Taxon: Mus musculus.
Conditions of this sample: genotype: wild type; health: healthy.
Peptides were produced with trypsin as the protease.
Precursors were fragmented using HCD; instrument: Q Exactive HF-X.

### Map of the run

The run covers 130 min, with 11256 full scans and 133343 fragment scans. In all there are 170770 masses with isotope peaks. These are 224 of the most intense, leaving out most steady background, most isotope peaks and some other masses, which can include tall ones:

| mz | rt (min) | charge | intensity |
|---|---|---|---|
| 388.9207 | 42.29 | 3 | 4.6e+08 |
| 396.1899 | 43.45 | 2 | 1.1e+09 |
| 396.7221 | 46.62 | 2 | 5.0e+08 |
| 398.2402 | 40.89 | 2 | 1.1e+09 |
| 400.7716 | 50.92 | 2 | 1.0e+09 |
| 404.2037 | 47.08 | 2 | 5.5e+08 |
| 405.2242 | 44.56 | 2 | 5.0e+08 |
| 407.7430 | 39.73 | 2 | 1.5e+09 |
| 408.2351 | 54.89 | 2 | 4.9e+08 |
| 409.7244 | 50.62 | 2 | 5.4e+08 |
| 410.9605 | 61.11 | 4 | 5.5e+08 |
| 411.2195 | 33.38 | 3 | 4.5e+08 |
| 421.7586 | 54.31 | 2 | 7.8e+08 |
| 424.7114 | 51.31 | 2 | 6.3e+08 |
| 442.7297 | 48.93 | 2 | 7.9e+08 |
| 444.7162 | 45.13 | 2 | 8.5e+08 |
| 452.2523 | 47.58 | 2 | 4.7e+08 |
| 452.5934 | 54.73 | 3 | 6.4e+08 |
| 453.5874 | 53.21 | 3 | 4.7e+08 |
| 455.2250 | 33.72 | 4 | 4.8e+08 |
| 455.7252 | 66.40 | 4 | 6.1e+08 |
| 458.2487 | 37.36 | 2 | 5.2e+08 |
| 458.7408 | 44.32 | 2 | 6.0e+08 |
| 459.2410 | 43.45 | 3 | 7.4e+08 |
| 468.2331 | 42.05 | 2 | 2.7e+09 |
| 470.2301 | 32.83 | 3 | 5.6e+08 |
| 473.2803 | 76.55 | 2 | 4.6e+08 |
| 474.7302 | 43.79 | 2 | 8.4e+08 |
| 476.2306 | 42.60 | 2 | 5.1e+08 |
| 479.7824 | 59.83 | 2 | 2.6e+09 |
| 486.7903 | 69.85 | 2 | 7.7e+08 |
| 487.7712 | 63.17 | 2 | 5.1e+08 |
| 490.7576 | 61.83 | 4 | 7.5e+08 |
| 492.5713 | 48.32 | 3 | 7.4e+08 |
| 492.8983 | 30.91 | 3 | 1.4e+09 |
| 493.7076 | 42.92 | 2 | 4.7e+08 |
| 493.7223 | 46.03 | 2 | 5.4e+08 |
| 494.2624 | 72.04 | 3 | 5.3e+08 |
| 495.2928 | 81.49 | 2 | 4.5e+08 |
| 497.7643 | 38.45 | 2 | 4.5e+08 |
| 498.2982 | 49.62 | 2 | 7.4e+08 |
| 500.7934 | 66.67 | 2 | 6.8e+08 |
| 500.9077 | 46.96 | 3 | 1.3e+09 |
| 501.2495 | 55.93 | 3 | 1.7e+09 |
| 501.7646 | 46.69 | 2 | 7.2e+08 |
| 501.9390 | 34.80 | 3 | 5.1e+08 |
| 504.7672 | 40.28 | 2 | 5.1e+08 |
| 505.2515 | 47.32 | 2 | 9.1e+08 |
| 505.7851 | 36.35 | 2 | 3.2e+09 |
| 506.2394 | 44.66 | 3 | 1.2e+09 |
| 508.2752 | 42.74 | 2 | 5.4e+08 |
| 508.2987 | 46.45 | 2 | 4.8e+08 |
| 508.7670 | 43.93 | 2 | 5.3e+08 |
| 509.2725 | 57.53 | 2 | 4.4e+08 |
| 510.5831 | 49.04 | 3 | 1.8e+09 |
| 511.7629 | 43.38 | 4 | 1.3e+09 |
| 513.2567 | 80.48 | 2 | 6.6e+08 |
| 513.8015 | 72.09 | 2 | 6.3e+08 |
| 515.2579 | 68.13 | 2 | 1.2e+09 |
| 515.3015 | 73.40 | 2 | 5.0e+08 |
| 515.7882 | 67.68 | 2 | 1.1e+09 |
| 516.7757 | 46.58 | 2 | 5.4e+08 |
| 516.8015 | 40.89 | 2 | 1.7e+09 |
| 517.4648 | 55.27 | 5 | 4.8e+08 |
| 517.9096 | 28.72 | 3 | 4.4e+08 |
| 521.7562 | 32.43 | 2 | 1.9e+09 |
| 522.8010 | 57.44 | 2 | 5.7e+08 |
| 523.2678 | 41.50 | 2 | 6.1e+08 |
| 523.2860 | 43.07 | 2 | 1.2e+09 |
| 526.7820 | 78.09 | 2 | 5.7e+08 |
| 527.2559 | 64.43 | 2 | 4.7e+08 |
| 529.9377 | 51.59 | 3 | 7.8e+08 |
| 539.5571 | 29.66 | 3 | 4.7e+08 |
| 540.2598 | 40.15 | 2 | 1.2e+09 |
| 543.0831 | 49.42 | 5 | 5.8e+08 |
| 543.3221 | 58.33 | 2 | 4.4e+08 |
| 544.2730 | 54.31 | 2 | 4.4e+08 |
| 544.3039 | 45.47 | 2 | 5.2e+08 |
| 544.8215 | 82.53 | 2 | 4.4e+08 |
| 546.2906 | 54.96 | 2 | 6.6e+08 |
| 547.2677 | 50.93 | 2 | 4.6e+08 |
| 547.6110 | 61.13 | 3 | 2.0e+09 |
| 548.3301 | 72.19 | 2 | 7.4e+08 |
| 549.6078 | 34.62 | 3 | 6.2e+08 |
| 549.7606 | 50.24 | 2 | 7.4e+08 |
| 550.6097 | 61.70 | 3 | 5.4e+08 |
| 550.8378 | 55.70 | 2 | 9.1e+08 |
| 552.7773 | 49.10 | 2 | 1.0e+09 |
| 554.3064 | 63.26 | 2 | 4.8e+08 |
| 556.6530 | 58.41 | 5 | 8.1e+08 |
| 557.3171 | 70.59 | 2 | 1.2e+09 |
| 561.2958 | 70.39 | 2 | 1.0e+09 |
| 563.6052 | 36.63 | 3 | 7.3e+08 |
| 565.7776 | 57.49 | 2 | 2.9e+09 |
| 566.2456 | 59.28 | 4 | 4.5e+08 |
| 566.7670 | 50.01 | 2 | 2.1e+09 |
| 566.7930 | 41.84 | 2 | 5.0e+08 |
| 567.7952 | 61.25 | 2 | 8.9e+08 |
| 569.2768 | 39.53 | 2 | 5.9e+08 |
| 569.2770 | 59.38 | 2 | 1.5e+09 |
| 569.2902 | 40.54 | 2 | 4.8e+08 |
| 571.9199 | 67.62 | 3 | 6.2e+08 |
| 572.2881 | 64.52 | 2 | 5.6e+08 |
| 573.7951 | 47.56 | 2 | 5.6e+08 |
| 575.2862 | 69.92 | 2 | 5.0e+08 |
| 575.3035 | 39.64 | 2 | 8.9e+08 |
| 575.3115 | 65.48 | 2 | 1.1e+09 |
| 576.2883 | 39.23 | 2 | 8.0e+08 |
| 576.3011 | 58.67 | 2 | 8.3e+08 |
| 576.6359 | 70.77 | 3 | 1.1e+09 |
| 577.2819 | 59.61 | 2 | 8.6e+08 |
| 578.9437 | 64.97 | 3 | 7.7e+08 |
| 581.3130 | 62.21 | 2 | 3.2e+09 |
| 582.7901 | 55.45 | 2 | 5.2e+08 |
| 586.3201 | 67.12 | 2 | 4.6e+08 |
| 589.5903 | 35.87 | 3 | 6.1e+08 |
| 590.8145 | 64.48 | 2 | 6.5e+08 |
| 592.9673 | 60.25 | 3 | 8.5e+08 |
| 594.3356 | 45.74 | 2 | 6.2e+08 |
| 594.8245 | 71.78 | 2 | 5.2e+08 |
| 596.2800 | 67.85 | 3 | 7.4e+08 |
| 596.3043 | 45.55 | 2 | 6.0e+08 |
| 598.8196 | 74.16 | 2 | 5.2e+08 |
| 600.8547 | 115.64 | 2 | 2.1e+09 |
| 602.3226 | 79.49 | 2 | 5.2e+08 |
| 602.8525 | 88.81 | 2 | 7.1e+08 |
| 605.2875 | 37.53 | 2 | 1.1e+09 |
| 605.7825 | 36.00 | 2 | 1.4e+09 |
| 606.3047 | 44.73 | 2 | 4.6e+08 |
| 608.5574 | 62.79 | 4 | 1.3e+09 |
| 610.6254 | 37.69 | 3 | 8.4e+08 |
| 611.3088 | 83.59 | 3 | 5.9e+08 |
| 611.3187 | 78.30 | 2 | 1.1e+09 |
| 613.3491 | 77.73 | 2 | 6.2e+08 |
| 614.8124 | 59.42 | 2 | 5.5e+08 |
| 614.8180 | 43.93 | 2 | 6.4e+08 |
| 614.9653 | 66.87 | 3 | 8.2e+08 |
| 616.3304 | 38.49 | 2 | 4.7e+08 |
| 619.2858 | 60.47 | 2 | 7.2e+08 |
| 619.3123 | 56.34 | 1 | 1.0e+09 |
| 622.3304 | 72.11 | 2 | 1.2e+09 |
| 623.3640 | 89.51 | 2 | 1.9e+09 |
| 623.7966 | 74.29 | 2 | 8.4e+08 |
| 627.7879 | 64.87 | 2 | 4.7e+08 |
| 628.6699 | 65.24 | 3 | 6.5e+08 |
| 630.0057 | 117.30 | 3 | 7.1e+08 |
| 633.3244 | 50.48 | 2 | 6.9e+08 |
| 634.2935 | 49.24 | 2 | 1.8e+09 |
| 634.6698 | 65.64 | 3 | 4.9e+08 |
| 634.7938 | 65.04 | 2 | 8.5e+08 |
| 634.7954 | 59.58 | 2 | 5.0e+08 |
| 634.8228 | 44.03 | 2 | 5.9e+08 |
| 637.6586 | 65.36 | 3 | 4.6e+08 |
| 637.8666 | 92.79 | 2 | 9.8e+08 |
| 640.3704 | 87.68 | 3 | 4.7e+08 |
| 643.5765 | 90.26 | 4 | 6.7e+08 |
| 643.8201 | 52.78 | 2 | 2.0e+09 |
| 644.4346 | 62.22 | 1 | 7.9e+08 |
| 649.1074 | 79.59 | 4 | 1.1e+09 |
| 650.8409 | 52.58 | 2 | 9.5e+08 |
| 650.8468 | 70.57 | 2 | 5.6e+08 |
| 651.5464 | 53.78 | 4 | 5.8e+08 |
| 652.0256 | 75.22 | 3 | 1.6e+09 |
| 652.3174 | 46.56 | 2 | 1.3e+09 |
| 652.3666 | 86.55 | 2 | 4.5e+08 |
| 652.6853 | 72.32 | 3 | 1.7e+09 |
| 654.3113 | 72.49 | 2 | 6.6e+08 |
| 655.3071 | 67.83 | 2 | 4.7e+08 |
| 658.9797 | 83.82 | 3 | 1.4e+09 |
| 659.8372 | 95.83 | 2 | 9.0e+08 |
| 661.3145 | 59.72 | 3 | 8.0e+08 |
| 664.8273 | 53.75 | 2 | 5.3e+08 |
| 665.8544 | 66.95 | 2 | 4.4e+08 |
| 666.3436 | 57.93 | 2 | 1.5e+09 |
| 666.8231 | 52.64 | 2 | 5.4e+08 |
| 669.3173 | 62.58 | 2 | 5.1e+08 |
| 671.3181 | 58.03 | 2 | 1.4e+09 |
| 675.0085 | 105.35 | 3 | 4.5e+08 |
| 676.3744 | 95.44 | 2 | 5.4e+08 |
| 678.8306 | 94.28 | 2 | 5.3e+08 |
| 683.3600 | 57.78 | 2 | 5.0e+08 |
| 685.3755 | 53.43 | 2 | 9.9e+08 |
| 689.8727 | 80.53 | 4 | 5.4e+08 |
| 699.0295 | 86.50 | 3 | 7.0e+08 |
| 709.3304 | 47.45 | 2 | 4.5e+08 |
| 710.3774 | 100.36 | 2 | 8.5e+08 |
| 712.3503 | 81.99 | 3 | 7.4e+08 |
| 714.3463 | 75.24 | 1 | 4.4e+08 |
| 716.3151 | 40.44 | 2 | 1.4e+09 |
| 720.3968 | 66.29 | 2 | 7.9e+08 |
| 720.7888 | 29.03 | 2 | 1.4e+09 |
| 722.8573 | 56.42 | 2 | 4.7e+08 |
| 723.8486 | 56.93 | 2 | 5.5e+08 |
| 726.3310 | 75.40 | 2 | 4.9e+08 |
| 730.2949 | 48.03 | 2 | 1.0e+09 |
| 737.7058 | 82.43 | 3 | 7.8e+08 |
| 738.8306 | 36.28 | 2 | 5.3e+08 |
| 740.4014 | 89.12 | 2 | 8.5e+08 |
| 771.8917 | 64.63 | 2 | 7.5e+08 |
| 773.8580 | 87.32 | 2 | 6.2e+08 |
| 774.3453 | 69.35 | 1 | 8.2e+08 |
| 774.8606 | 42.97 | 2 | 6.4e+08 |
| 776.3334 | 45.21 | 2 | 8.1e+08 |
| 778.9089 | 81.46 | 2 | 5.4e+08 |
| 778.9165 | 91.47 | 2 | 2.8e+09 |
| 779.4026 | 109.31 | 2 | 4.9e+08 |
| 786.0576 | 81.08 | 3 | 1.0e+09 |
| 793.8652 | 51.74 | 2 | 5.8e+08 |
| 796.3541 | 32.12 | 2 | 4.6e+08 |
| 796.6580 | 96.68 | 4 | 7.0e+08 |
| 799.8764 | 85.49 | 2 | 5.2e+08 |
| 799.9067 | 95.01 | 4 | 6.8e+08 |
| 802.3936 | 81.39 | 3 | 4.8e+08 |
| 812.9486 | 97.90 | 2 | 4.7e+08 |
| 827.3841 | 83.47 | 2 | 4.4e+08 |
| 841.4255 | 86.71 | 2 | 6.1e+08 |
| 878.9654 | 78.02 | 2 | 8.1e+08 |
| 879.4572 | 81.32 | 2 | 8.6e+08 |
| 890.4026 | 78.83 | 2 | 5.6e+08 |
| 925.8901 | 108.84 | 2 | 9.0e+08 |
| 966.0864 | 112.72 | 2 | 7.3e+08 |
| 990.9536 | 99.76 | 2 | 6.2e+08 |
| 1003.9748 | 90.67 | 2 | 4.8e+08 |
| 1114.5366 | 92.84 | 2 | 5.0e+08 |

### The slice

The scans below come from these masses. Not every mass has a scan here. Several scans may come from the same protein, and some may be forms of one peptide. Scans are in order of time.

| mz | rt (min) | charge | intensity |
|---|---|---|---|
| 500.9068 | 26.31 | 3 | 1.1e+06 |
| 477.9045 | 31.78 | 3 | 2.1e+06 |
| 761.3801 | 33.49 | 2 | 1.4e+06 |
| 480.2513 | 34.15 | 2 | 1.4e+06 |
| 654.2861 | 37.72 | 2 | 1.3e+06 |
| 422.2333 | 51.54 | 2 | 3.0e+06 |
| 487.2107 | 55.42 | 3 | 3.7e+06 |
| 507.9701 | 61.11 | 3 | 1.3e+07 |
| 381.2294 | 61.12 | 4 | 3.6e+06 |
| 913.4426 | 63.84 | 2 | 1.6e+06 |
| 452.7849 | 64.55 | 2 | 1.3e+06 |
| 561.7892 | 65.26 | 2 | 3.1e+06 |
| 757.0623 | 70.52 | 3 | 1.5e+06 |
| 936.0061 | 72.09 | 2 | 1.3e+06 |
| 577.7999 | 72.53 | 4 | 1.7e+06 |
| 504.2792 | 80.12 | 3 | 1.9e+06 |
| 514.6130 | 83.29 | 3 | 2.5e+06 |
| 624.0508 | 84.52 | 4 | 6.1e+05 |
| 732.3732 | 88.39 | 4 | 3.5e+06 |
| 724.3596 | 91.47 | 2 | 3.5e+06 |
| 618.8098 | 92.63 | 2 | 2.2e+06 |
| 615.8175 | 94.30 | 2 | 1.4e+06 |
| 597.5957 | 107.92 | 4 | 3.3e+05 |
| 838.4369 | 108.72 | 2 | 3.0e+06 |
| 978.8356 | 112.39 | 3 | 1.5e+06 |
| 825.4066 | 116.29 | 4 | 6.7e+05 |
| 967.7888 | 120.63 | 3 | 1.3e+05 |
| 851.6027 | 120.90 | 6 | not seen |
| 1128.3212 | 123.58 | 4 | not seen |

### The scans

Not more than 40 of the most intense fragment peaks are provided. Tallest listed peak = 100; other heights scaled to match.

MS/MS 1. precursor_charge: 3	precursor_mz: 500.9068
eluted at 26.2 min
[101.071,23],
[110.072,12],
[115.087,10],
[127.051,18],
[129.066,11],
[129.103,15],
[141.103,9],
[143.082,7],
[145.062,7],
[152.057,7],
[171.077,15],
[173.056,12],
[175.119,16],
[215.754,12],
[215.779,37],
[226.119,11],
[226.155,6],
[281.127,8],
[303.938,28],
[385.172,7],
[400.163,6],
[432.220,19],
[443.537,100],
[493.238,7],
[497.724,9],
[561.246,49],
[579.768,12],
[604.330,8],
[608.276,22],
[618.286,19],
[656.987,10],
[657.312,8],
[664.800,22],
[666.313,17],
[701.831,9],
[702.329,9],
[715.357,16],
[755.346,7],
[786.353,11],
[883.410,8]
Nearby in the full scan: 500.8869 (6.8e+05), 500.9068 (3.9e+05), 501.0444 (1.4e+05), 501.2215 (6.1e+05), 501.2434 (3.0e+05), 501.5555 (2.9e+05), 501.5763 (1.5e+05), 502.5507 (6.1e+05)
Annotation:
ion	m/z
y1 +R	175.119
y4 +PC(cam)E	561.246
y4(2+)	281.127
y6 +PQ	786.353
b6	715.357
y6-17(2+)	385.172
immonium Q	101.071
Interpretation: KQIC(cam)GQPQPC(cam)ER
Posterior probability: 0.90
Source protein: Zinc finger CCCH-type antiviral protein 1 (Zc3hav1, Q3UPF5)

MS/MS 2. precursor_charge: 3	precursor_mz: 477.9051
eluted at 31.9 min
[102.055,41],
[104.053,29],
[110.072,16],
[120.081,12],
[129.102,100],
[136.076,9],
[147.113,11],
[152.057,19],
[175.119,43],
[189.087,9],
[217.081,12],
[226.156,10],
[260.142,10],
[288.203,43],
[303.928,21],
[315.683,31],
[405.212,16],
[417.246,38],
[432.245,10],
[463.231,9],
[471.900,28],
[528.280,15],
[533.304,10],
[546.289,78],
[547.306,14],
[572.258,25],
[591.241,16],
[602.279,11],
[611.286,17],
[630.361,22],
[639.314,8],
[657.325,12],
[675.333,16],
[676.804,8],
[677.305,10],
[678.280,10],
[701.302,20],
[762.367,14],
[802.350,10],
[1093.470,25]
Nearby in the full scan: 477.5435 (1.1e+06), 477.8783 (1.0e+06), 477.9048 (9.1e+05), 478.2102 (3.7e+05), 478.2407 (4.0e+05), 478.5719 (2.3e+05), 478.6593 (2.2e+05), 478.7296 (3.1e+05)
Annotation:
ion	m/z
y1 +R	175.119
y3 +TE	405.212
y4 +K	533.304
y5 +P	630.361
y5(2+)	315.683
b4	572.258
b5 +E	701.302
b6 +T	802.350
precursor-18(3+)	471.900
immonium E	102.055
Interpretation: NRWDETPKTER
Posterior probability: 0.99
Source protein: Splicing factor 3B subunit 1 (Sf3b1, Q99NB9)

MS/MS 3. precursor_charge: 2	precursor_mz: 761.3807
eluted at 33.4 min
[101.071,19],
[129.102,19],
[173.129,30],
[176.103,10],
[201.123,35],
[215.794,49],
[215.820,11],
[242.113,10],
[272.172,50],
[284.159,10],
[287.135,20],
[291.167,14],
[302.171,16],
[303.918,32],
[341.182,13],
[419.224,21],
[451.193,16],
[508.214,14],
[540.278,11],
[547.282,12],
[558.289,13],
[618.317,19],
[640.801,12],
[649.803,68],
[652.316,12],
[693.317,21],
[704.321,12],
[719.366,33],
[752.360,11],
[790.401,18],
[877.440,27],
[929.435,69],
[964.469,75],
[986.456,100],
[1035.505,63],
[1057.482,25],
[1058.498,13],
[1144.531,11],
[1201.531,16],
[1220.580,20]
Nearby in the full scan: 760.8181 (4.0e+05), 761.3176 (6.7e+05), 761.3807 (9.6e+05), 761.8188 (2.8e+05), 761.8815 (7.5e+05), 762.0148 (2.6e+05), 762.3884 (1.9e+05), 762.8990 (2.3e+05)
Annotation:
ion	m/z
y3 +SGK	291.167
y4 +Q	419.224
y5 +Q	547.282
y6 +A	618.317
y7 +T	719.366
y8 +A	790.401
y9 +S	877.440
y10 +S	964.469
y11 +A	1035.505
y13 +GQ	1220.580
b2 +SL	201.123
b3 +T	302.171
b6 +GQA	558.289
y1-18	129.102
y14-18(2+)	652.316
b3-18	284.159
b4-18	341.182
b6-18	540.278
a2	173.129
internal TGQ	287.135
immonium Q	101.071
Interpretation: SLTGQASSATAQQSGK
Posterior probability: 0.99
Source protein: Acyl-CoA dehydrogenase family member 10 (Acad10, Q8K370)

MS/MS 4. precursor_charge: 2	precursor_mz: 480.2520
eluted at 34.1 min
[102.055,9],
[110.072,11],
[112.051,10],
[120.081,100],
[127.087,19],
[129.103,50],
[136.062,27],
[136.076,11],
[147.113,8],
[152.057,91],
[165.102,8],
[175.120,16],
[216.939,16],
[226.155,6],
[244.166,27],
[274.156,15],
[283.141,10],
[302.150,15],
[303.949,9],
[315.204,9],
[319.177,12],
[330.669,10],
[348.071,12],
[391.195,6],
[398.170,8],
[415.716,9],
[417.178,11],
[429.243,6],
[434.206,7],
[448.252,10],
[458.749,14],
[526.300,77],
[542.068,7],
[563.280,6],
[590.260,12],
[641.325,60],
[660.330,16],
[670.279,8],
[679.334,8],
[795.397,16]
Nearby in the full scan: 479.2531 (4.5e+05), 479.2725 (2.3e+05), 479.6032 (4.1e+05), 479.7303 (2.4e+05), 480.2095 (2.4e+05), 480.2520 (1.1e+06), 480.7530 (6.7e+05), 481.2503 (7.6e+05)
Annotation:
ion	m/z
y1 +K	147.113
y2 +P	244.166
y3 +A	315.204
y4 +N	429.243
y5 +P	526.300
y6 +D	641.325
b2 +FK(carb)	319.177
b3 +D	434.206
y1-18	129.103
y2-18	226.155
y7-17	795.397
b2-17	302.150
b3-17	417.178
internal PNA	283.141
internal DPNA	398.170
immonium F	120.081
Interpretation: FK(carb)DPNAPK
Posterior probability: 0.75
Runners-up: (carb)-FKDPNAPK (prob. 0.15)
Same sequence; the site is what is uncertain.
Source protein: High mobility group protein B1 (Hmgb1, P63158)

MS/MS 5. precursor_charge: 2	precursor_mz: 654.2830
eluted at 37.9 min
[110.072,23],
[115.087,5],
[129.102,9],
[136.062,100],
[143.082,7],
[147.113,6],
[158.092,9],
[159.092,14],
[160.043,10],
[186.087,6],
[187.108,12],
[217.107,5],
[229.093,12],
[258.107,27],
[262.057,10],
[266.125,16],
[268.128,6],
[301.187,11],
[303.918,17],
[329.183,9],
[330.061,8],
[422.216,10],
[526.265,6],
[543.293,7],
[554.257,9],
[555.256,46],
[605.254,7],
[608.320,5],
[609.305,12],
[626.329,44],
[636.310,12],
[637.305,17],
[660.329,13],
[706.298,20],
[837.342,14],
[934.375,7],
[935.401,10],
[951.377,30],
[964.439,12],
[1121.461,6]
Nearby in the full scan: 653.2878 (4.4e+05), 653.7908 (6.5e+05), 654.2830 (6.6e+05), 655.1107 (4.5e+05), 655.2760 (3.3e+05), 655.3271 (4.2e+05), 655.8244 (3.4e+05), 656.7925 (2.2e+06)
Annotation:
ion	m/z
y5	605.254
y6 +T	706.298
y7 +M	837.342
y8 +N	951.377
b2 +AA	143.082
b3 +D	258.107
y1-17	158.092
a2	115.087
Interpretation: AADVNMTDEEGR
Posterior probability: 0.99
Source protein: Acyl-CoA-binding domain-containing protein 6 (Acbd6, Q9D061)

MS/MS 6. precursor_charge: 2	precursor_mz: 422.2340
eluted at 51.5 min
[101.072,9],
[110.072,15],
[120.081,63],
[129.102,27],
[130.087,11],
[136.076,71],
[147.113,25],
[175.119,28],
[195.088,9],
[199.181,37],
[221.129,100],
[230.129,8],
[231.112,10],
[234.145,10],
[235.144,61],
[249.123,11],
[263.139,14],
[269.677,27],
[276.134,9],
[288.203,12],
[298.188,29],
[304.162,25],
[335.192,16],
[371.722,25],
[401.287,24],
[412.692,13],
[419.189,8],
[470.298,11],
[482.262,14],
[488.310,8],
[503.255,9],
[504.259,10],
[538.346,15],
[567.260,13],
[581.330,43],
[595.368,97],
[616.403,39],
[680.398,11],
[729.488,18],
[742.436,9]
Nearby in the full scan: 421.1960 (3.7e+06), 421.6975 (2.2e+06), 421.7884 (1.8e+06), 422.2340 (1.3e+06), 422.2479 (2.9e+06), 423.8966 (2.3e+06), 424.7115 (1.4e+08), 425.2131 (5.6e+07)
Annotation:
ion	m/z
y1 +K	147.113
y2 +S	234.145
y3 +T	335.192
y4 +F	482.262
y5 +V	581.330
y6 +V	680.398
b2 +YV	263.139
y1-18	129.102
y1-17	130.087
a2	235.144
immonium F	120.081
immonium Y	136.076
Interpretation: YVVFTSK
Posterior probability: 0.99
Source protein: Plasma alpha-L-fucosidase (Fuca2, Q99KR8)
Likely co-fragmented peptide: TFGHLLR (2+, m/z 422.24): y1 175.119, b2 249.123, y2 288.203, y3 401.287, y4 538.346, y5 595.368, y6 742.436

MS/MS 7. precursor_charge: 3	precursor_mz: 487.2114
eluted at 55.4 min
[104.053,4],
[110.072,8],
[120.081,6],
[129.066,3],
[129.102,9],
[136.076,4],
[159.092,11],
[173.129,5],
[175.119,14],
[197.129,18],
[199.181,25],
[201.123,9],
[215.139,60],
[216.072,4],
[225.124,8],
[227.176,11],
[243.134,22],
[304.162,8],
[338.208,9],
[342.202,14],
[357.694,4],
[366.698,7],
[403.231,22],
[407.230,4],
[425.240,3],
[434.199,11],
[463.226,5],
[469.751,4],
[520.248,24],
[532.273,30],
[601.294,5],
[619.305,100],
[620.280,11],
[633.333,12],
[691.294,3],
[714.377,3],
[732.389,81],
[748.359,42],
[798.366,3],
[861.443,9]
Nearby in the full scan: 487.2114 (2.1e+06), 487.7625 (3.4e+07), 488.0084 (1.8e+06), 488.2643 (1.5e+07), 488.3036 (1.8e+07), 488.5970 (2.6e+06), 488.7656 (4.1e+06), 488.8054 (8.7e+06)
Annotation:
ion	m/z
y1 +R	175.119
y4 +GSD	434.199
y5 +W	620.280
b6-18	691.294
immonium M	104.053
immonium H	110.072
immonium F	120.081
immonium W	159.092
Interpretation: HHEGFTMWGSDR
Posterior probability: 0.90
Source protein: Plasma alpha-L-fucosidase (Fuca2, Q99KR8)

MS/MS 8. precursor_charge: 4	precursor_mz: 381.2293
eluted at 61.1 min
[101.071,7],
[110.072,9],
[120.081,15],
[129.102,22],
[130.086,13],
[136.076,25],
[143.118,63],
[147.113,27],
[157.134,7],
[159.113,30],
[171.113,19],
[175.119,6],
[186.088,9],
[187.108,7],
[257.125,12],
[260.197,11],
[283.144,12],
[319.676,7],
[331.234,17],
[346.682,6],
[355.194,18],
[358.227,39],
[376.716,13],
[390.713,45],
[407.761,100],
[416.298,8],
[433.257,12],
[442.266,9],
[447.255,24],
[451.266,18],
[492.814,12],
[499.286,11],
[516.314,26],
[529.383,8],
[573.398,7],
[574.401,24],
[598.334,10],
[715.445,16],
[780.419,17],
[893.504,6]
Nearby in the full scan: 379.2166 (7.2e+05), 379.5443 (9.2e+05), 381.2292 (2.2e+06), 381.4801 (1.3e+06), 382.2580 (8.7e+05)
Annotation:
ion	m/z
y1 +K	147.113
y2 +L	260.197
y3 +A	331.234
y5 +GQ	516.314
b5(2+)	319.676
b6(2+) +A	355.194
b7 +A	780.419
b7(2+)	390.713
b8 +L	893.504
b8(2+)	447.255
y1-18	129.102
y1-17	130.086
y4-17	442.266
y5-17	499.286
b6-17(2+)	346.682
internal GQA	257.125
immonium Q	101.071
immonium H	110.072
Interpretation: KLMHQAALLGQALK
Posterior probability: 0.99
Source protein: Thioredoxin reductase 1, cytoplasmic (Txnrd1, Q9JMH6)

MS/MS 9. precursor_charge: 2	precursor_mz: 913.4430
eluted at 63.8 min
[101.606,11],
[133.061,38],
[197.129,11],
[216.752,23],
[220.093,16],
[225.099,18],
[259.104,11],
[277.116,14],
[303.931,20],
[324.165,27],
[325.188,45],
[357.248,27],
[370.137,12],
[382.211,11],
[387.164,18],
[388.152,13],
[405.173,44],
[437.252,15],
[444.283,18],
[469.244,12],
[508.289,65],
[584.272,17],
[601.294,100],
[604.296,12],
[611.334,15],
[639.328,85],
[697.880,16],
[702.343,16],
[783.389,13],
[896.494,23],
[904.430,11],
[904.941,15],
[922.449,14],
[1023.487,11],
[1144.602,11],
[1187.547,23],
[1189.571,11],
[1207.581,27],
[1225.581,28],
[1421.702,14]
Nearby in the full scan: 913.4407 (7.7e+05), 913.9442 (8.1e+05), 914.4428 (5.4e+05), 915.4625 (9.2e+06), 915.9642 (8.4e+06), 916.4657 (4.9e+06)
Annotation:
ion	m/z
y1 +N	133.061
y2 +S	220.093
y3 +G	277.116
y4 +Q	405.173
y6 +PV	601.294
y7 +T	702.343
y9 +TT	904.430
y12 +PGE	1187.547
b2 +SH	225.099
b3 +V	324.165
b4 +L	437.252
b5 +A	508.289
b6 +M	639.328
b9 +PGE	922.449
b10 +T	1023.487
b12 +TT	1225.581
b14 +PV	1421.702
y3-18	259.104
y4-18	387.164
y4-17	388.152
y6-17	584.272
b12-18	1207.581
b12-18(2+)	604.296
a6	611.334
precursor-17(2+)	904.941
internal PV	197.129
internal PVQ	325.188
internal PVQG	382.211
internal PVQGS	469.244
Interpretation: SHVLAMPGETTTPVQGSN
Posterior probability: 0.99
Source protein: Zinc finger CCCH-type antiviral protein 1 (Zc3hav1, Q3UPF5)

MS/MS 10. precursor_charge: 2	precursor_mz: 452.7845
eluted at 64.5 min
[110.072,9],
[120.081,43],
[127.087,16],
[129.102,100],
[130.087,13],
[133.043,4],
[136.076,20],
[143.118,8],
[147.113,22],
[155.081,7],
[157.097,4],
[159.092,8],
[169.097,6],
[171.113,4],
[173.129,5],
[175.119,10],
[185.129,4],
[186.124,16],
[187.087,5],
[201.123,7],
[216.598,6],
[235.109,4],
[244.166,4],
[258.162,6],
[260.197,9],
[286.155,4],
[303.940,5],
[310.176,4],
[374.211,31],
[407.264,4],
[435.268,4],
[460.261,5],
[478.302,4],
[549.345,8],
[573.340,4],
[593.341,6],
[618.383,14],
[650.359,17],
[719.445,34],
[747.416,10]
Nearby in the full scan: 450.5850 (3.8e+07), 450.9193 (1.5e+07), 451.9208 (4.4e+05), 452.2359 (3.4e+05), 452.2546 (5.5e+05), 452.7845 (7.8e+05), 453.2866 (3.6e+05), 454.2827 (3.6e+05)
Annotation:
ion	m/z
y1 +K	147.113
y2 +L	260.197
y3 +F	407.264
y4 +A	478.302
y5 +A	549.345
y7 +GL	719.445
b2 +GK	186.124
y1-18	129.102
y1-17	130.087
b2-17	169.097
immonium F	120.081
Interpretation: GKGLAAFLK
Posterior probability: 0.99
Source protein: Splicing factor 3B subunit 1 (Sf3b1, Q99NB9)

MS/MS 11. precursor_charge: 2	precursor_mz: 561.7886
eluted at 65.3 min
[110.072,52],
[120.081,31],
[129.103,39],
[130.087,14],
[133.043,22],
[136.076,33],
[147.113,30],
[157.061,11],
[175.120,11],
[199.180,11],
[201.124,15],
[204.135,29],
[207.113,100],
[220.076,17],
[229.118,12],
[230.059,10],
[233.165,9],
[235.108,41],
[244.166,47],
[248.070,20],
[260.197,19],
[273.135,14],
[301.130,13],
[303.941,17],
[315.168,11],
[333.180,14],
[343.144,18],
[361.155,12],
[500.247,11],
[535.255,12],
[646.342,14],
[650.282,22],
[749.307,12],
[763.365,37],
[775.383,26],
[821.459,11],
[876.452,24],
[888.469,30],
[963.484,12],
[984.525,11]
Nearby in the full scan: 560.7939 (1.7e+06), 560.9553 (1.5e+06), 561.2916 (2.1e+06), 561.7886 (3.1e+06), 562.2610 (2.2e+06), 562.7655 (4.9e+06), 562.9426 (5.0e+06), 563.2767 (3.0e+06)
Annotation:
ion	m/z
y1 +K	147.113
y2 +P	244.166
y6	646.342
y7 +E	775.383
y8 +L	888.469
b2 +SF	235.108
y1-18	129.103
y1-17	130.087
a2	207.113
immonium F	120.081
Interpretation: SFLEDTSVPK
Posterior probability: 0.99
Source protein: Rab-like protein 6 (Rabl6, Q5U3K5)

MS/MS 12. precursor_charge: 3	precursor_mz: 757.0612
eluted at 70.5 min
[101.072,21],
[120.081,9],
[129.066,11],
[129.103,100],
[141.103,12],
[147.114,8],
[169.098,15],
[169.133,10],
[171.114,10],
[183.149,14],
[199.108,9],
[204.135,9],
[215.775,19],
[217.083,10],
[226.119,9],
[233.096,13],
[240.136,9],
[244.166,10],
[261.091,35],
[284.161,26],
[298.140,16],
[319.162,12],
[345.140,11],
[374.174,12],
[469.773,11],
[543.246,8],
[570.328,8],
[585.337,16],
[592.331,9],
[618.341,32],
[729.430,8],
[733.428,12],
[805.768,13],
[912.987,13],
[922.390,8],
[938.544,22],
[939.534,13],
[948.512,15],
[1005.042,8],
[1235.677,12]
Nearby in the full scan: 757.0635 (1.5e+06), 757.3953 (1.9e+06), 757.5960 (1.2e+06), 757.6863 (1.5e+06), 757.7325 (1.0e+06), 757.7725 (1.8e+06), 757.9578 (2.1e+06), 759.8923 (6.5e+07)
Annotation: none
Interpretation: not identified

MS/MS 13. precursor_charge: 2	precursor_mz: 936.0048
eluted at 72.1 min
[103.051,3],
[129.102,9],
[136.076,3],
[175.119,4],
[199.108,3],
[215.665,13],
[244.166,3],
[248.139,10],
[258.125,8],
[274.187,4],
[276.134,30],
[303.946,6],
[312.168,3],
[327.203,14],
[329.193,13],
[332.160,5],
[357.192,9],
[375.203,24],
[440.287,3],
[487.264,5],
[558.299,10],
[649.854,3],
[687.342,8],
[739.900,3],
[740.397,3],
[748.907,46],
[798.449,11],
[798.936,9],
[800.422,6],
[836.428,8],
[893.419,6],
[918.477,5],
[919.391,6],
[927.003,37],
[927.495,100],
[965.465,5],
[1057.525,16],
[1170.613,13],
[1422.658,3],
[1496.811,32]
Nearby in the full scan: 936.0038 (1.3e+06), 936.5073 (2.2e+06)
Annotation:
ion	m/z
y1 +R	175.119
y3 +PG	329.193
y5 +GT	487.264
y6 +A	558.299
y7 +E	687.342
y8 +I	800.422
y10 +EQ	1057.525
y11 +I	1170.613
y12(2+) +K	649.854
y14 +PT	1496.811
y14(2+)	748.907
y15(2+) +V	798.449
b2 +QF	276.134
b3 +V	375.203
y3-17	312.168
y14-18(2+)	739.900
y14-17(2+)	740.397
b2-18	258.125
b3-18	357.192
a2	248.139
precursor-18(2+)	927.003
precursor-17(2+)	927.495
internal PT	199.108
internal PTK	327.203
internal PTKI	440.287
Interpretation: QFVPTKIEQIEAGTPGR
Posterior probability: 0.99
Source protein: Thioredoxin reductase 1, cytoplasmic (Txnrd1, Q9JMH6)

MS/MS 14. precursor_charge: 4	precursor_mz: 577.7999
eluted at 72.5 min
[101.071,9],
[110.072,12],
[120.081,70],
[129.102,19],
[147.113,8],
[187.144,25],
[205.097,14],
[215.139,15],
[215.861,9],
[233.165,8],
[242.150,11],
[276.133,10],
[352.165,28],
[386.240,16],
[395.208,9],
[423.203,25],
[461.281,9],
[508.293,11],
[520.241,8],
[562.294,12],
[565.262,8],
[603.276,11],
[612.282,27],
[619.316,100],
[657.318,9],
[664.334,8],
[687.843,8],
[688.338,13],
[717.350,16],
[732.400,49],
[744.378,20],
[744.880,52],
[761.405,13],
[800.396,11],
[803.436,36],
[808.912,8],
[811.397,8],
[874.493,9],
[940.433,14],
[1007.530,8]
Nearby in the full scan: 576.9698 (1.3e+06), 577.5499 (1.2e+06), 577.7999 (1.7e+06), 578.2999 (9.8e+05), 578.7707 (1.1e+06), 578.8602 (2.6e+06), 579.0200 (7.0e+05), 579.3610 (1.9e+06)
Annotation:
ion	m/z
y1 +K	147.113
y6	761.405
y7 +I	874.493
b9(2+)	520.241
b11(2+) +PS	612.282
b13(2+) +PL	717.350
y1-18	129.102
y3-18	386.240
y6-17	744.378
b11-18(2+)	603.276
immonium Q	101.071
immonium H	110.072
Interpretation: HQASADRWSPSPLIEDLKEK as its M+1 isotope
Posterior probability: 0.90
Source protein: Acyl-CoA dehydrogenase family member 10 (Acad10, Q8K370)

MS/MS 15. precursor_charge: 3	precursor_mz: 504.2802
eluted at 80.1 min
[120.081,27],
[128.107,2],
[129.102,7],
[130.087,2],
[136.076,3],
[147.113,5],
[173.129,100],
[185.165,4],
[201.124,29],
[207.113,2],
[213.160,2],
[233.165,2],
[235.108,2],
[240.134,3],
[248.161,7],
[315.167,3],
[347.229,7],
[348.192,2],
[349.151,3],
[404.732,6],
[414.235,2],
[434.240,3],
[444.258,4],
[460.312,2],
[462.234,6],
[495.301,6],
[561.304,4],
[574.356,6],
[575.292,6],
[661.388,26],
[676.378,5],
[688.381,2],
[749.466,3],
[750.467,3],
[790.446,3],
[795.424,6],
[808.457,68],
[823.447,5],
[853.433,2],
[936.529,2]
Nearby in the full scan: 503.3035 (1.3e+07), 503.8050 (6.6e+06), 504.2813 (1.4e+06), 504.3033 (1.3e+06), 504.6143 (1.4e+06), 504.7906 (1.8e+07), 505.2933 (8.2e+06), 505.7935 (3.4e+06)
Annotation:
ion	m/z
y4	444.258
y5 +M	575.292
y6 +L	688.381
b6	676.378
b7 +F	823.447
b8 +L	936.529
b2-17(2+)	120.081
immonium Y	136.076
Interpretation: RVVYSAFLMATPR
Posterior probability: 0.90
Source protein: 116 kDa U5 small nuclear ribonucleoprotein component (Eftud2, O08810)
Likely co-fragmented peptide: SLFSNIVTK (2+, m/z 504.79): y1 147.113, b2 201.124, y2 248.161, y3 347.229, b3 348.192, y4 460.312, y5 574.356, y6 661.388, y7 808.457

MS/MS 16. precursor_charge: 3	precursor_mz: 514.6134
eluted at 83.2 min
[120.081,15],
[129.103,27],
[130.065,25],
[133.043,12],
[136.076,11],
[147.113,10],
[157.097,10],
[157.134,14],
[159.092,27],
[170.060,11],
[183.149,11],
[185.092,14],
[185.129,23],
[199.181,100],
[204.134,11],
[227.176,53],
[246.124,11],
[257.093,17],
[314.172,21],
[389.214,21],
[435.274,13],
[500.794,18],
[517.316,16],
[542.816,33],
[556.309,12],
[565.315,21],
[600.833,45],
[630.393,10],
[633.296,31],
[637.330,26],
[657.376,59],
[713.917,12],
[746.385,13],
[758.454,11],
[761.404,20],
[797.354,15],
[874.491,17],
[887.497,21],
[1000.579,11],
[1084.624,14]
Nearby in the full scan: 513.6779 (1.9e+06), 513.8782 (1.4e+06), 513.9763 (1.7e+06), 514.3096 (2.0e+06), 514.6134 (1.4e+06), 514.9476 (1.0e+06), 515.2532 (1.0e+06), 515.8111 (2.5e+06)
Annotation:
ion	m/z
y1 +K	147.113
y6	761.404
y7 +I	874.491
y9 +PL	1084.624
y9(2+)	542.816
y1-18	129.103
a2	246.124
immonium W	159.092
Interpretation: WSPSPLIEDLKEK
Posterior probability: 0.90
Source protein: Acyl-CoA dehydrogenase family member 10 (Acad10, Q8K370)
Likely co-fragmented peptide: ILLAELEQLKGQGK (3+, m/z 513.98): y2 204.134, b2 227.176, y4 389.214, y6 630.393, y7 758.454, y8 887.497, y9 1000.579

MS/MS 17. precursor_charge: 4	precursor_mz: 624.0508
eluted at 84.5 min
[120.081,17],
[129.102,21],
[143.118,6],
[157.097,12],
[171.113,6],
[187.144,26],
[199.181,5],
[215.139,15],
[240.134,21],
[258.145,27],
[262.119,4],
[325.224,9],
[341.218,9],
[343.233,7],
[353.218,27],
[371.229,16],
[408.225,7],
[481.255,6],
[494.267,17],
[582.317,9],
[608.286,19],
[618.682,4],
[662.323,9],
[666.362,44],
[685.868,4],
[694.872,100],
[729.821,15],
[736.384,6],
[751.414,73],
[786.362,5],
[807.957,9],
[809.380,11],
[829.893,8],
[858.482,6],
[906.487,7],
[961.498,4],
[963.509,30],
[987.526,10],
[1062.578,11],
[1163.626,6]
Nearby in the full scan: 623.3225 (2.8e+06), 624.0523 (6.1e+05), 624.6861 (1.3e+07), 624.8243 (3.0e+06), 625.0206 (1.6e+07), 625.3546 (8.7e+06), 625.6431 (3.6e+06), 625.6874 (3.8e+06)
Annotation:
ion	m/z
y5	662.323
y6 +F	809.380
b11(2+)	729.821
b12(2+) +I	786.362
immonium F	120.081
Interpretation: KRYDQDLC(cam)YTDILFTEQER
Posterior probability: 0.60
Source protein: 116 kDa U5 small nuclear ribonucleoprotein component (Eftud2, O08810), if the peptide is right

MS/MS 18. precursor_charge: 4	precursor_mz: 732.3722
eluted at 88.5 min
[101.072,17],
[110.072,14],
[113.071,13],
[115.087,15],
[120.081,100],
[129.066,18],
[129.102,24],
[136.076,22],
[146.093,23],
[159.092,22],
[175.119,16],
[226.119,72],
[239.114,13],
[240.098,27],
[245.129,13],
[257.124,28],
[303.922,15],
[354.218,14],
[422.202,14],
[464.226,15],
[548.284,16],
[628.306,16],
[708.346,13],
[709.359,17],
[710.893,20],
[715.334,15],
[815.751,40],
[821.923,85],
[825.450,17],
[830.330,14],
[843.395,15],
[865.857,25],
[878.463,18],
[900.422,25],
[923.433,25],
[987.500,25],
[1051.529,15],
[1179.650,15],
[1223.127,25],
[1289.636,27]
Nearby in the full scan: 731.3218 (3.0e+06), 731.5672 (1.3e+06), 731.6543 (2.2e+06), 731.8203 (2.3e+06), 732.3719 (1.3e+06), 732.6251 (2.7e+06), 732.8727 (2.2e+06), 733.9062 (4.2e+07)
Annotation:
ion	m/z
y1 +R	175.119
y11	1289.636
y12(2+) +K	709.359
y14(2+) +PQ	821.923
y14(3+)	548.284
y15(2+) +L	878.463
y17(2+) +SM	987.500
y18(2+) +Q	1051.529
y21(2+) +PFV	1223.127
y21(3+)	815.751
b2 +QQ	257.124
b2-18	239.114
b2-17	240.098
b4-18	464.226
b6-18	708.346
a1	101.072
internal GA	129.066
internal QP	226.119
internal PF	245.129
immonium H	110.072
immonium F	120.081
Interpretation: QQPQPFVQSMLPQKPHFGAVEETFR
Posterior probability: 0.90
Source protein: Hydroxysteroid dehydrogenase-like protein 2 (Hsdl2, Q2TPA8)

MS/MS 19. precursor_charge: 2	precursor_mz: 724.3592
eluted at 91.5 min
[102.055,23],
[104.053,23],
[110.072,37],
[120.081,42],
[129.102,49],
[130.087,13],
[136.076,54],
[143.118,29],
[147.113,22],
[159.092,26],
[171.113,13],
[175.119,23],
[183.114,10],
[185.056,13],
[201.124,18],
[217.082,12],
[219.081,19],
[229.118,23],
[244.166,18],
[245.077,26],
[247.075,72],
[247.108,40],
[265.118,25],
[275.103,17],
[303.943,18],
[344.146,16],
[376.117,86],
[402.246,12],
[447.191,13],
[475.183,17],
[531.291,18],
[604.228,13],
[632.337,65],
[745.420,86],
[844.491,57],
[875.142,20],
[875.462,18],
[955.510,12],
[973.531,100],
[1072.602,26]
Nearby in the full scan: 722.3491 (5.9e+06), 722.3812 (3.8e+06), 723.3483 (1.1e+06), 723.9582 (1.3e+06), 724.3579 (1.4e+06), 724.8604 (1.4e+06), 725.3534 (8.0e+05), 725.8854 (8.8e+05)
Annotation:
ion	m/z
y1 +R	175.119
y3 +NL	402.246
y4 +E	531.291
y5 +T	632.337
y6 +L	745.420
y7 +V	844.491
y8 +E	973.531
y9 +V	1072.602
b2 +MD	247.075
b3 +E	376.117
b4 +V	475.183
b5 +E	604.228
a2	219.081
a4	447.191
internal EV-28	201.124
internal DE-28	217.082
internal EV	229.118
internal DE	245.077
internal DEV	344.146
immonium E	102.055
immonium M	104.053
Interpretation: MDEVEVLTENLR
Posterior probability: 0.99
Source protein: Rabenosyn-5 (Rbsn, Q80Y56)

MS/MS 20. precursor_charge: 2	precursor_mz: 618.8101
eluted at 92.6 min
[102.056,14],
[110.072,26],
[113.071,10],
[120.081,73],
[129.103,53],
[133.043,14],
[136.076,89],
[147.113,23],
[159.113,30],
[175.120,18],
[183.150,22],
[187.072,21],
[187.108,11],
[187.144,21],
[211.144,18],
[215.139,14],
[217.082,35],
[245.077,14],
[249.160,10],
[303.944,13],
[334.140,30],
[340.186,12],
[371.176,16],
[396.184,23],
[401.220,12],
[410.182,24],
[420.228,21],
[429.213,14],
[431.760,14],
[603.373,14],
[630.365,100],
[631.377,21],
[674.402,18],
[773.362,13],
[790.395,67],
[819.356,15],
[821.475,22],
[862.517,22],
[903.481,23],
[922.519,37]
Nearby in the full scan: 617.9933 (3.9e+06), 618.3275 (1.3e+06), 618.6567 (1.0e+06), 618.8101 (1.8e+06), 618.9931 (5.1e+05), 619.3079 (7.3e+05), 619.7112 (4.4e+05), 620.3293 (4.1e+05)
Annotation:
ion	m/z
y1 +K	147.113
y3 +C(cam)L	420.228
y5 +PL	630.365
y6 +C(cam)	790.395
y7 +L	903.481
b2 +EG	187.072
b3 +F	334.140
y1-18	129.103
y6-17	773.362
b4-18	429.213
a1	102.056
internal LC(cam)P	371.176
immonium F	120.081
immonium C(cam)	133.043
Interpretation: EGFLC(cam)PLC(cam)LK
Posterior probability: 0.99
Source protein: Rabenosyn-5 (Rbsn, Q80Y56)

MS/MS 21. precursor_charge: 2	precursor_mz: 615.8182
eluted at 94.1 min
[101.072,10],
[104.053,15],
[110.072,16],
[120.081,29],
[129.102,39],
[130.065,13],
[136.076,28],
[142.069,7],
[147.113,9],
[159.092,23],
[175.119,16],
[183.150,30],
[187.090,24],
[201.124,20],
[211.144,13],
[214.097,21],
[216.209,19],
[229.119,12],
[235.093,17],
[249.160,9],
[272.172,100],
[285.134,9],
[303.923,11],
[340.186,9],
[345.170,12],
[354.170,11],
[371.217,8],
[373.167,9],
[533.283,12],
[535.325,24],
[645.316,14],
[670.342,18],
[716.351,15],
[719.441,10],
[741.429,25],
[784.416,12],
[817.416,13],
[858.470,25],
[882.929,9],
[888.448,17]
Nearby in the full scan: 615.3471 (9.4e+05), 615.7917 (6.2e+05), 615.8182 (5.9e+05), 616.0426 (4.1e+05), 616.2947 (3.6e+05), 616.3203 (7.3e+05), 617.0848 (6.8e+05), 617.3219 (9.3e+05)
Annotation:
ion	m/z
y1 +R	175.119
y2 +P	272.172
y8	858.470
b2 +WW	373.167
a2	345.170
immonium W	159.092
Interpretation: WWTSGILDPR
Posterior probability: 0.90
Source protein: Acyl-CoA dehydrogenase family member 10 (Acad10, Q8K370)

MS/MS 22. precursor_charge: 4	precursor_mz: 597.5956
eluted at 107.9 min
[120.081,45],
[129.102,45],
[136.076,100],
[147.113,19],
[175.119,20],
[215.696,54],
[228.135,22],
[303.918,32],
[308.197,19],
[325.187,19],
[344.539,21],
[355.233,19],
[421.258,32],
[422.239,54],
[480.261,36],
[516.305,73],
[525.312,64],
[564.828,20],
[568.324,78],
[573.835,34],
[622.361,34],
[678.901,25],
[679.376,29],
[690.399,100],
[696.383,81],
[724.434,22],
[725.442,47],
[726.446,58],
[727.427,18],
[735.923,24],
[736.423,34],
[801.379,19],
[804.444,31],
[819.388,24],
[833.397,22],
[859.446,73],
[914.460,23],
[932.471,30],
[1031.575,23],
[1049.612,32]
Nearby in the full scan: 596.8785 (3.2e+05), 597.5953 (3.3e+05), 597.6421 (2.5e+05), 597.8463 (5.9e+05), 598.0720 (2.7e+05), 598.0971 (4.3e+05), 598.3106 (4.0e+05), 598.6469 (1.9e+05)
Annotation:
ion	m/z
y1 +K	147.113
y3 +WF	480.261
y5 +PL	690.399
y6 +N	804.444
y8 +NL	1031.575
b6	622.361
b10	1049.612
b10(2+)	525.312
b11(2+) +P	573.835
b13(2+) +PL	678.901
b14(2+) +N	735.923
y1-18	129.102
b10-18(2+)	516.305
b11-18(2+)	564.828
internal PPL	308.197
internal PLN	325.187
internal PPLN	422.239
immonium F	120.081
b14(2+) isotope	736.423
Interpretation: SKVGHILNLSPPLNLNPLWFK
Posterior probability: 0.90
Source protein: Hydroxysteroid dehydrogenase-like protein 2 (Hsdl2, Q2TPA8)
Likely co-fragmented peptide: EKTSPFELYQFFVR (3+, m/z 597.64): y1 175.119, y3 421.258, y4 568.324, y5 696.383, b7 819.388, y6 859.446, b8 932.471

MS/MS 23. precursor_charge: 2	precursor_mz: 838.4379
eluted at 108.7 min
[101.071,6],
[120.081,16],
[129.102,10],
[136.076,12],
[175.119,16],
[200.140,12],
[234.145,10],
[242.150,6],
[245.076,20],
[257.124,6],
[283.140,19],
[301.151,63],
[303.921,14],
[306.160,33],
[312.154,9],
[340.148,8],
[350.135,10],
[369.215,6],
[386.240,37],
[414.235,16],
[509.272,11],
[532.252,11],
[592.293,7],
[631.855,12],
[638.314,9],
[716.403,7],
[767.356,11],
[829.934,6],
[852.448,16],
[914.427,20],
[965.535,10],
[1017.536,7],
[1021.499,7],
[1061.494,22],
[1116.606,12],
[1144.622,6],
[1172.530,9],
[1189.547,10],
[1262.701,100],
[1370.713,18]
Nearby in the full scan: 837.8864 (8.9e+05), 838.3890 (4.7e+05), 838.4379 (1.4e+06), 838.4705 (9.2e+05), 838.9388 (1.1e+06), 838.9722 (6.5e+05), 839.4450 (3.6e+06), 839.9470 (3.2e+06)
Annotation:
ion	m/z
y1 +R	175.119
y2 +M	306.160
y4 +PE	532.252
b9	1144.622
b11 +PE	1370.713
immonium Q	101.071
immonium Y	136.076
Interpretation: C(pyrocam)LIYTQILRPEMR
Posterior probability: 0.35
Source protein: ADP-ribosyl cyclase/cyclic ADP-ribose hydrolase 1 (Cd38, P56528), if the peptide is right

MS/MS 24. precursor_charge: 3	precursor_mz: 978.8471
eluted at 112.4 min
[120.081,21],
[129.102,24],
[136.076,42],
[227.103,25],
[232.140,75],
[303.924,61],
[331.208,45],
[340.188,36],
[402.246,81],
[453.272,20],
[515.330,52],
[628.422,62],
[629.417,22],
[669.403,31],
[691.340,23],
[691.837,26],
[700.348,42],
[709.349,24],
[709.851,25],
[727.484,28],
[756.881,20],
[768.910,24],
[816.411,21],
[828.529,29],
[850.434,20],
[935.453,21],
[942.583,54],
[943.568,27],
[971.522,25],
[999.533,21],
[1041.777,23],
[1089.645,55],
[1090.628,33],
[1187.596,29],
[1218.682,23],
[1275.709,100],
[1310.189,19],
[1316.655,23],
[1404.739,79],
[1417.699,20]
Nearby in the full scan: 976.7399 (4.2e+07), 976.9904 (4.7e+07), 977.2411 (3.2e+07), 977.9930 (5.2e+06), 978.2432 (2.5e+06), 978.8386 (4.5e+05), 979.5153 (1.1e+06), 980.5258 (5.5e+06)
Annotation:
ion	m/z
y2 +GR	232.140
y3 +V	331.208
y4 +A	402.246
y5 +L	515.330
y6 +L	628.422
y7 +V	727.484
y8 +T	828.529
y9 +N	942.583
y10 +F	1089.645
y11 +E	1218.682
y12 +G	1275.709
y13 +E	1404.739
b6	669.403
b9 +STN	971.522
b11 +SE	1187.596
b12 +E	1316.655
b13 +T	1417.699
b13(2+)	709.349
b13-18(2+)	700.348
b14-18(2+)	756.881
immonium F	120.081
b13(2+) isotope	709.851
Interpretation: LRVTAQSTNSEETIEGEFNTVLLAVGR
Posterior probability: 0.99
Source protein: Thioredoxin reductase 1, cytoplasmic (Txnrd1, Q9JMH6)

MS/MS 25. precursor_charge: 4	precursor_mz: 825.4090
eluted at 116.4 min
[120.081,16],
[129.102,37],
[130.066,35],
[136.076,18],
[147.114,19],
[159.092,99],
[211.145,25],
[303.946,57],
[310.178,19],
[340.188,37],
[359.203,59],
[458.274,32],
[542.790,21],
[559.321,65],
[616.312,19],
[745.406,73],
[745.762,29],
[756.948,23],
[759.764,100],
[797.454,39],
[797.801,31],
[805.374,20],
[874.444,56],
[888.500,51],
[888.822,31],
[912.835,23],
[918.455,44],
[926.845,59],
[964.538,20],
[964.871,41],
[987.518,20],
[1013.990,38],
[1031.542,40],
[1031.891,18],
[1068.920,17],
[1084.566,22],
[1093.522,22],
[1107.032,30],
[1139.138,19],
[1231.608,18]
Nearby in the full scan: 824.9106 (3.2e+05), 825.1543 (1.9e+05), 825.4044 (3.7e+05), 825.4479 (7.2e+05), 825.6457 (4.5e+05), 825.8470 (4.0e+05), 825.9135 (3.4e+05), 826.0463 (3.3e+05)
Annotation:
ion	m/z
y3 +PSR	359.203
y4 +V	458.274
y5 +T	559.321
y6 +W	745.406
y7 +E	874.444
y8 +L	987.518
y9 +P	1084.566
y9(2+)	542.790
b17(2+)	1013.990
b18(2+) +W	1107.032
internal PLE	340.188
immonium F	120.081
immonium Y	136.076
immonium W	159.092
Interpretation: AVEKFGEENIEVYHSFFWPLEWTVPSR as its M+2 isotope
Posterior probability: 0.90
Source protein: Thioredoxin reductase 1, cytoplasmic (Txnrd1, Q9JMH6)

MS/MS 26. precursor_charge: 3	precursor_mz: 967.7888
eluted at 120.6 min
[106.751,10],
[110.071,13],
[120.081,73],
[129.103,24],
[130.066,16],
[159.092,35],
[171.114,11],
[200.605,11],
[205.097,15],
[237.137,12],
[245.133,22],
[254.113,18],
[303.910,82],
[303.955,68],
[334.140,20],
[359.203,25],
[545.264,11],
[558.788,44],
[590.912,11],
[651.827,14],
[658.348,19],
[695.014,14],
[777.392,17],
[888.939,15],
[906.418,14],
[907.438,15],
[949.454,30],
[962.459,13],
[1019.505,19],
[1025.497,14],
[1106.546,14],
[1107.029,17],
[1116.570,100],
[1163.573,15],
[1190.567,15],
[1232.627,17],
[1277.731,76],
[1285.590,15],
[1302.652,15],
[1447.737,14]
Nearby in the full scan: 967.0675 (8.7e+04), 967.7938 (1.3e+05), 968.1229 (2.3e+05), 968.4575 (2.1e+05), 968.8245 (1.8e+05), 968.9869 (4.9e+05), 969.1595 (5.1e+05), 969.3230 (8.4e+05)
Annotation:
ion	m/z
y3 +PSR	359.203
y6 +W(diox)TV	777.392
y7 +E	906.418
y8 +L	1019.505
y9 +P	1116.570
y9(2+)	558.788
y10 +W	1302.652
y10(2+)	651.827
y17(2+)	1106.546
b2 +FG	205.097
b3 +E	334.140
immonium H	110.071
immonium F	120.081
immonium W	159.092
Interpretation: FGEENIEVYHSFFWPLEW(diox)TVPSR
Posterior probability: 0.40
Source protein: Thioredoxin reductase 1, cytoplasmic (Txnrd1, Q9JMH6), if the peptide is right

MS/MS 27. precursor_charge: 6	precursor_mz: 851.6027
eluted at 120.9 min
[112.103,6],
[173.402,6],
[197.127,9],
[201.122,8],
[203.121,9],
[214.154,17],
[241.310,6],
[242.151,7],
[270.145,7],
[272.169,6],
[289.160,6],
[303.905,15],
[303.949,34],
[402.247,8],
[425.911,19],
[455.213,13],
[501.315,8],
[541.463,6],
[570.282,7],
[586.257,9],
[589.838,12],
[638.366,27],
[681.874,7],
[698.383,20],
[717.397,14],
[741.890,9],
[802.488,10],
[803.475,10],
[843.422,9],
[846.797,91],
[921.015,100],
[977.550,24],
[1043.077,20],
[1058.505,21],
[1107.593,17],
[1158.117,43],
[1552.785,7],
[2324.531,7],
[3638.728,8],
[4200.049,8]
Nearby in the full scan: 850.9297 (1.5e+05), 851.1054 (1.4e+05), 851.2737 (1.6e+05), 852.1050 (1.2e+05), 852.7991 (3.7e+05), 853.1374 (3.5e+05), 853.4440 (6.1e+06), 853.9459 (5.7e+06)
Annotation: none
Interpretation: none found

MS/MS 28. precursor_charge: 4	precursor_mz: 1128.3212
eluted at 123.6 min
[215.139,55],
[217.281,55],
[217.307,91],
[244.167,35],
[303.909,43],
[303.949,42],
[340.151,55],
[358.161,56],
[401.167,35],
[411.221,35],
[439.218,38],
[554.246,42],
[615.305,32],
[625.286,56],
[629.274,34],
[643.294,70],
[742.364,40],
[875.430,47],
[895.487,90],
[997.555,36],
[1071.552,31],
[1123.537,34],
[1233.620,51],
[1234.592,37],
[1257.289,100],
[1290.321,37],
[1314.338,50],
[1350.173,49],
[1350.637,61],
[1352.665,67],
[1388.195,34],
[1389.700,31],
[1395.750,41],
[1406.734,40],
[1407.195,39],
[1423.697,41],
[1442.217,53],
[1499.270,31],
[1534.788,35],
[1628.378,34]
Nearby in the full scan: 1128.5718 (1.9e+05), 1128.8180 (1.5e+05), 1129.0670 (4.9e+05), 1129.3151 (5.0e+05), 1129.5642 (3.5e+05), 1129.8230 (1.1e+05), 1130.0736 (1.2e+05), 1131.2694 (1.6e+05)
Annotation: none
Interpretation: no reliable match

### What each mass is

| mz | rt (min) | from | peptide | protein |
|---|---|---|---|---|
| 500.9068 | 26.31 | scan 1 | KQIC(cam)GQPQPC(cam)ER | Zc3hav1 |
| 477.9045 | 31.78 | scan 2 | NRWDETPKTER | Sf3b1 |
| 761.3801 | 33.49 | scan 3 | SLTGQASSATAQQSGK | Acad10 |
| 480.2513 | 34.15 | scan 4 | FK(carb)DPNAPK (site uncertain) | Hmgb1 |
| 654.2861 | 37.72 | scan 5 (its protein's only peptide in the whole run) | AADVNMTDEEGR | Acbd6 (rests on one peptide) |
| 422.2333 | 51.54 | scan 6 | YVVFTSK | Fuca2 |
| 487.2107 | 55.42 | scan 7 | HHEGFTMWGSDR | Fuca2 |
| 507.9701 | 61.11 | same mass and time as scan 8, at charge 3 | KLMHQAALLGQALK | Txnrd1 |
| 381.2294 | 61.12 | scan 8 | KLMHQAALLGQALK | Txnrd1 |
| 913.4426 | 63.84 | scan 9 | SHVLAMPGETTTPVQGSN | Zc3hav1 |
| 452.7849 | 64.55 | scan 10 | GKGLAAFLK | Sf3b1 |
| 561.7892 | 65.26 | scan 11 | SFLEDTSVPK | Rabl6 |
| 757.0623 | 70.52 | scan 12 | unlabelled | - |
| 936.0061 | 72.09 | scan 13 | QFVPTKIEQIEAGTPGR | Txnrd1 |
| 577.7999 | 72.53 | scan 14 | HQASADRWSPSPLIEDLKEK as its M+1 isotope | Acad10 |
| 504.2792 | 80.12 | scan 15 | RVVYSAFLMATPR | Eftud2 |
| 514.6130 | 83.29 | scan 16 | WSPSPLIEDLKEK | Acad10 |
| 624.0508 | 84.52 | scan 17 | KRYDQDLC(cam)YTDILFTEQER (uncertain) | Eftud2, if the peptide is right |
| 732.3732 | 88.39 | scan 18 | QQPQPFVQSMLPQKPHFGAVEETFR | Hsdl2 |
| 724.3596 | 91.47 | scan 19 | MDEVEVLTENLR | Rbsn |
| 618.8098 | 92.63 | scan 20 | EGFLC(cam)PLC(cam)LK | Rbsn |
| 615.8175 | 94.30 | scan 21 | WWTSGILDPR | Acad10 |
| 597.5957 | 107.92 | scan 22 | SKVGHILNLSPPLNLNPLWFK | Hsdl2 |
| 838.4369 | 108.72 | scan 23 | C(pyrocam)LIYTQILRPEMR (only a guess) | Cd38, if the peptide is right |
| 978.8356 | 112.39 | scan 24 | LRVTAQSTNSEETIEGEFNTVLLAVGR | Txnrd1 |
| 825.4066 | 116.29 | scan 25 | AVEKFGEENIEVYHSFFWPLEWTVPSR as its M+2 isotope | Txnrd1 |
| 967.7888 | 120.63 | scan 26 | FGEENIEVYHSFFWPLEW(diox)TVPSR (only a guess) | Txnrd1, if the peptide is right |
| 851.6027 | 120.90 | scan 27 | unlabelled | - |
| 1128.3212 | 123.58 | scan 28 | unlabelled | - |

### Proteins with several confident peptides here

- Scans 1 and 9: 2 peptides of Zinc finger CCCH-type antiviral protein 1 (Zc3hav1, Q3UPF5). These scans cover residues 159-170 and 516-533 of its 946 residues.
- Scans 2 and 10: 2 peptides of Splicing factor 3B subunit 1 (Sf3b1, Q99NB9). These scans cover residues 291-301 and 740-748 of its 1304 residues.
- Scans 3, 14, 16 and 21: 4 peptides of Acyl-CoA dehydrogenase family member 10 (Acad10, Q8K370). These scans cover residues 569-584, 688-707 and 825-834 of its 1069 residues.
- Scans 6 and 7: 2 peptides of Plasma alpha-L-fucosidase (Fuca2, Q99KR8). These scans cover residues 122-140 of its 461 residues.
- Scans 8, 13, 24 and 25: 4 peptides of Thioredoxin reductase 1, cytoplasmic (Txnrd1, Q9JMH6). These scans cover residues 182-195, 364-407 and 504-530 of its 613 residues. Scan 26 may belong here too.
- Scans 18 and 22: 2 peptides of Hydroxysteroid dehydrogenase-like protein 2 (Hsdl2, Q2TPA8). These scans cover residues 143-163 and 363-387 of its 490 residues.
- Scans 19 and 20: 2 peptides of Rabenosyn-5 (Rbsn, Q80Y56). These scans cover residues 12-21 and 758-769 of its 783 residues.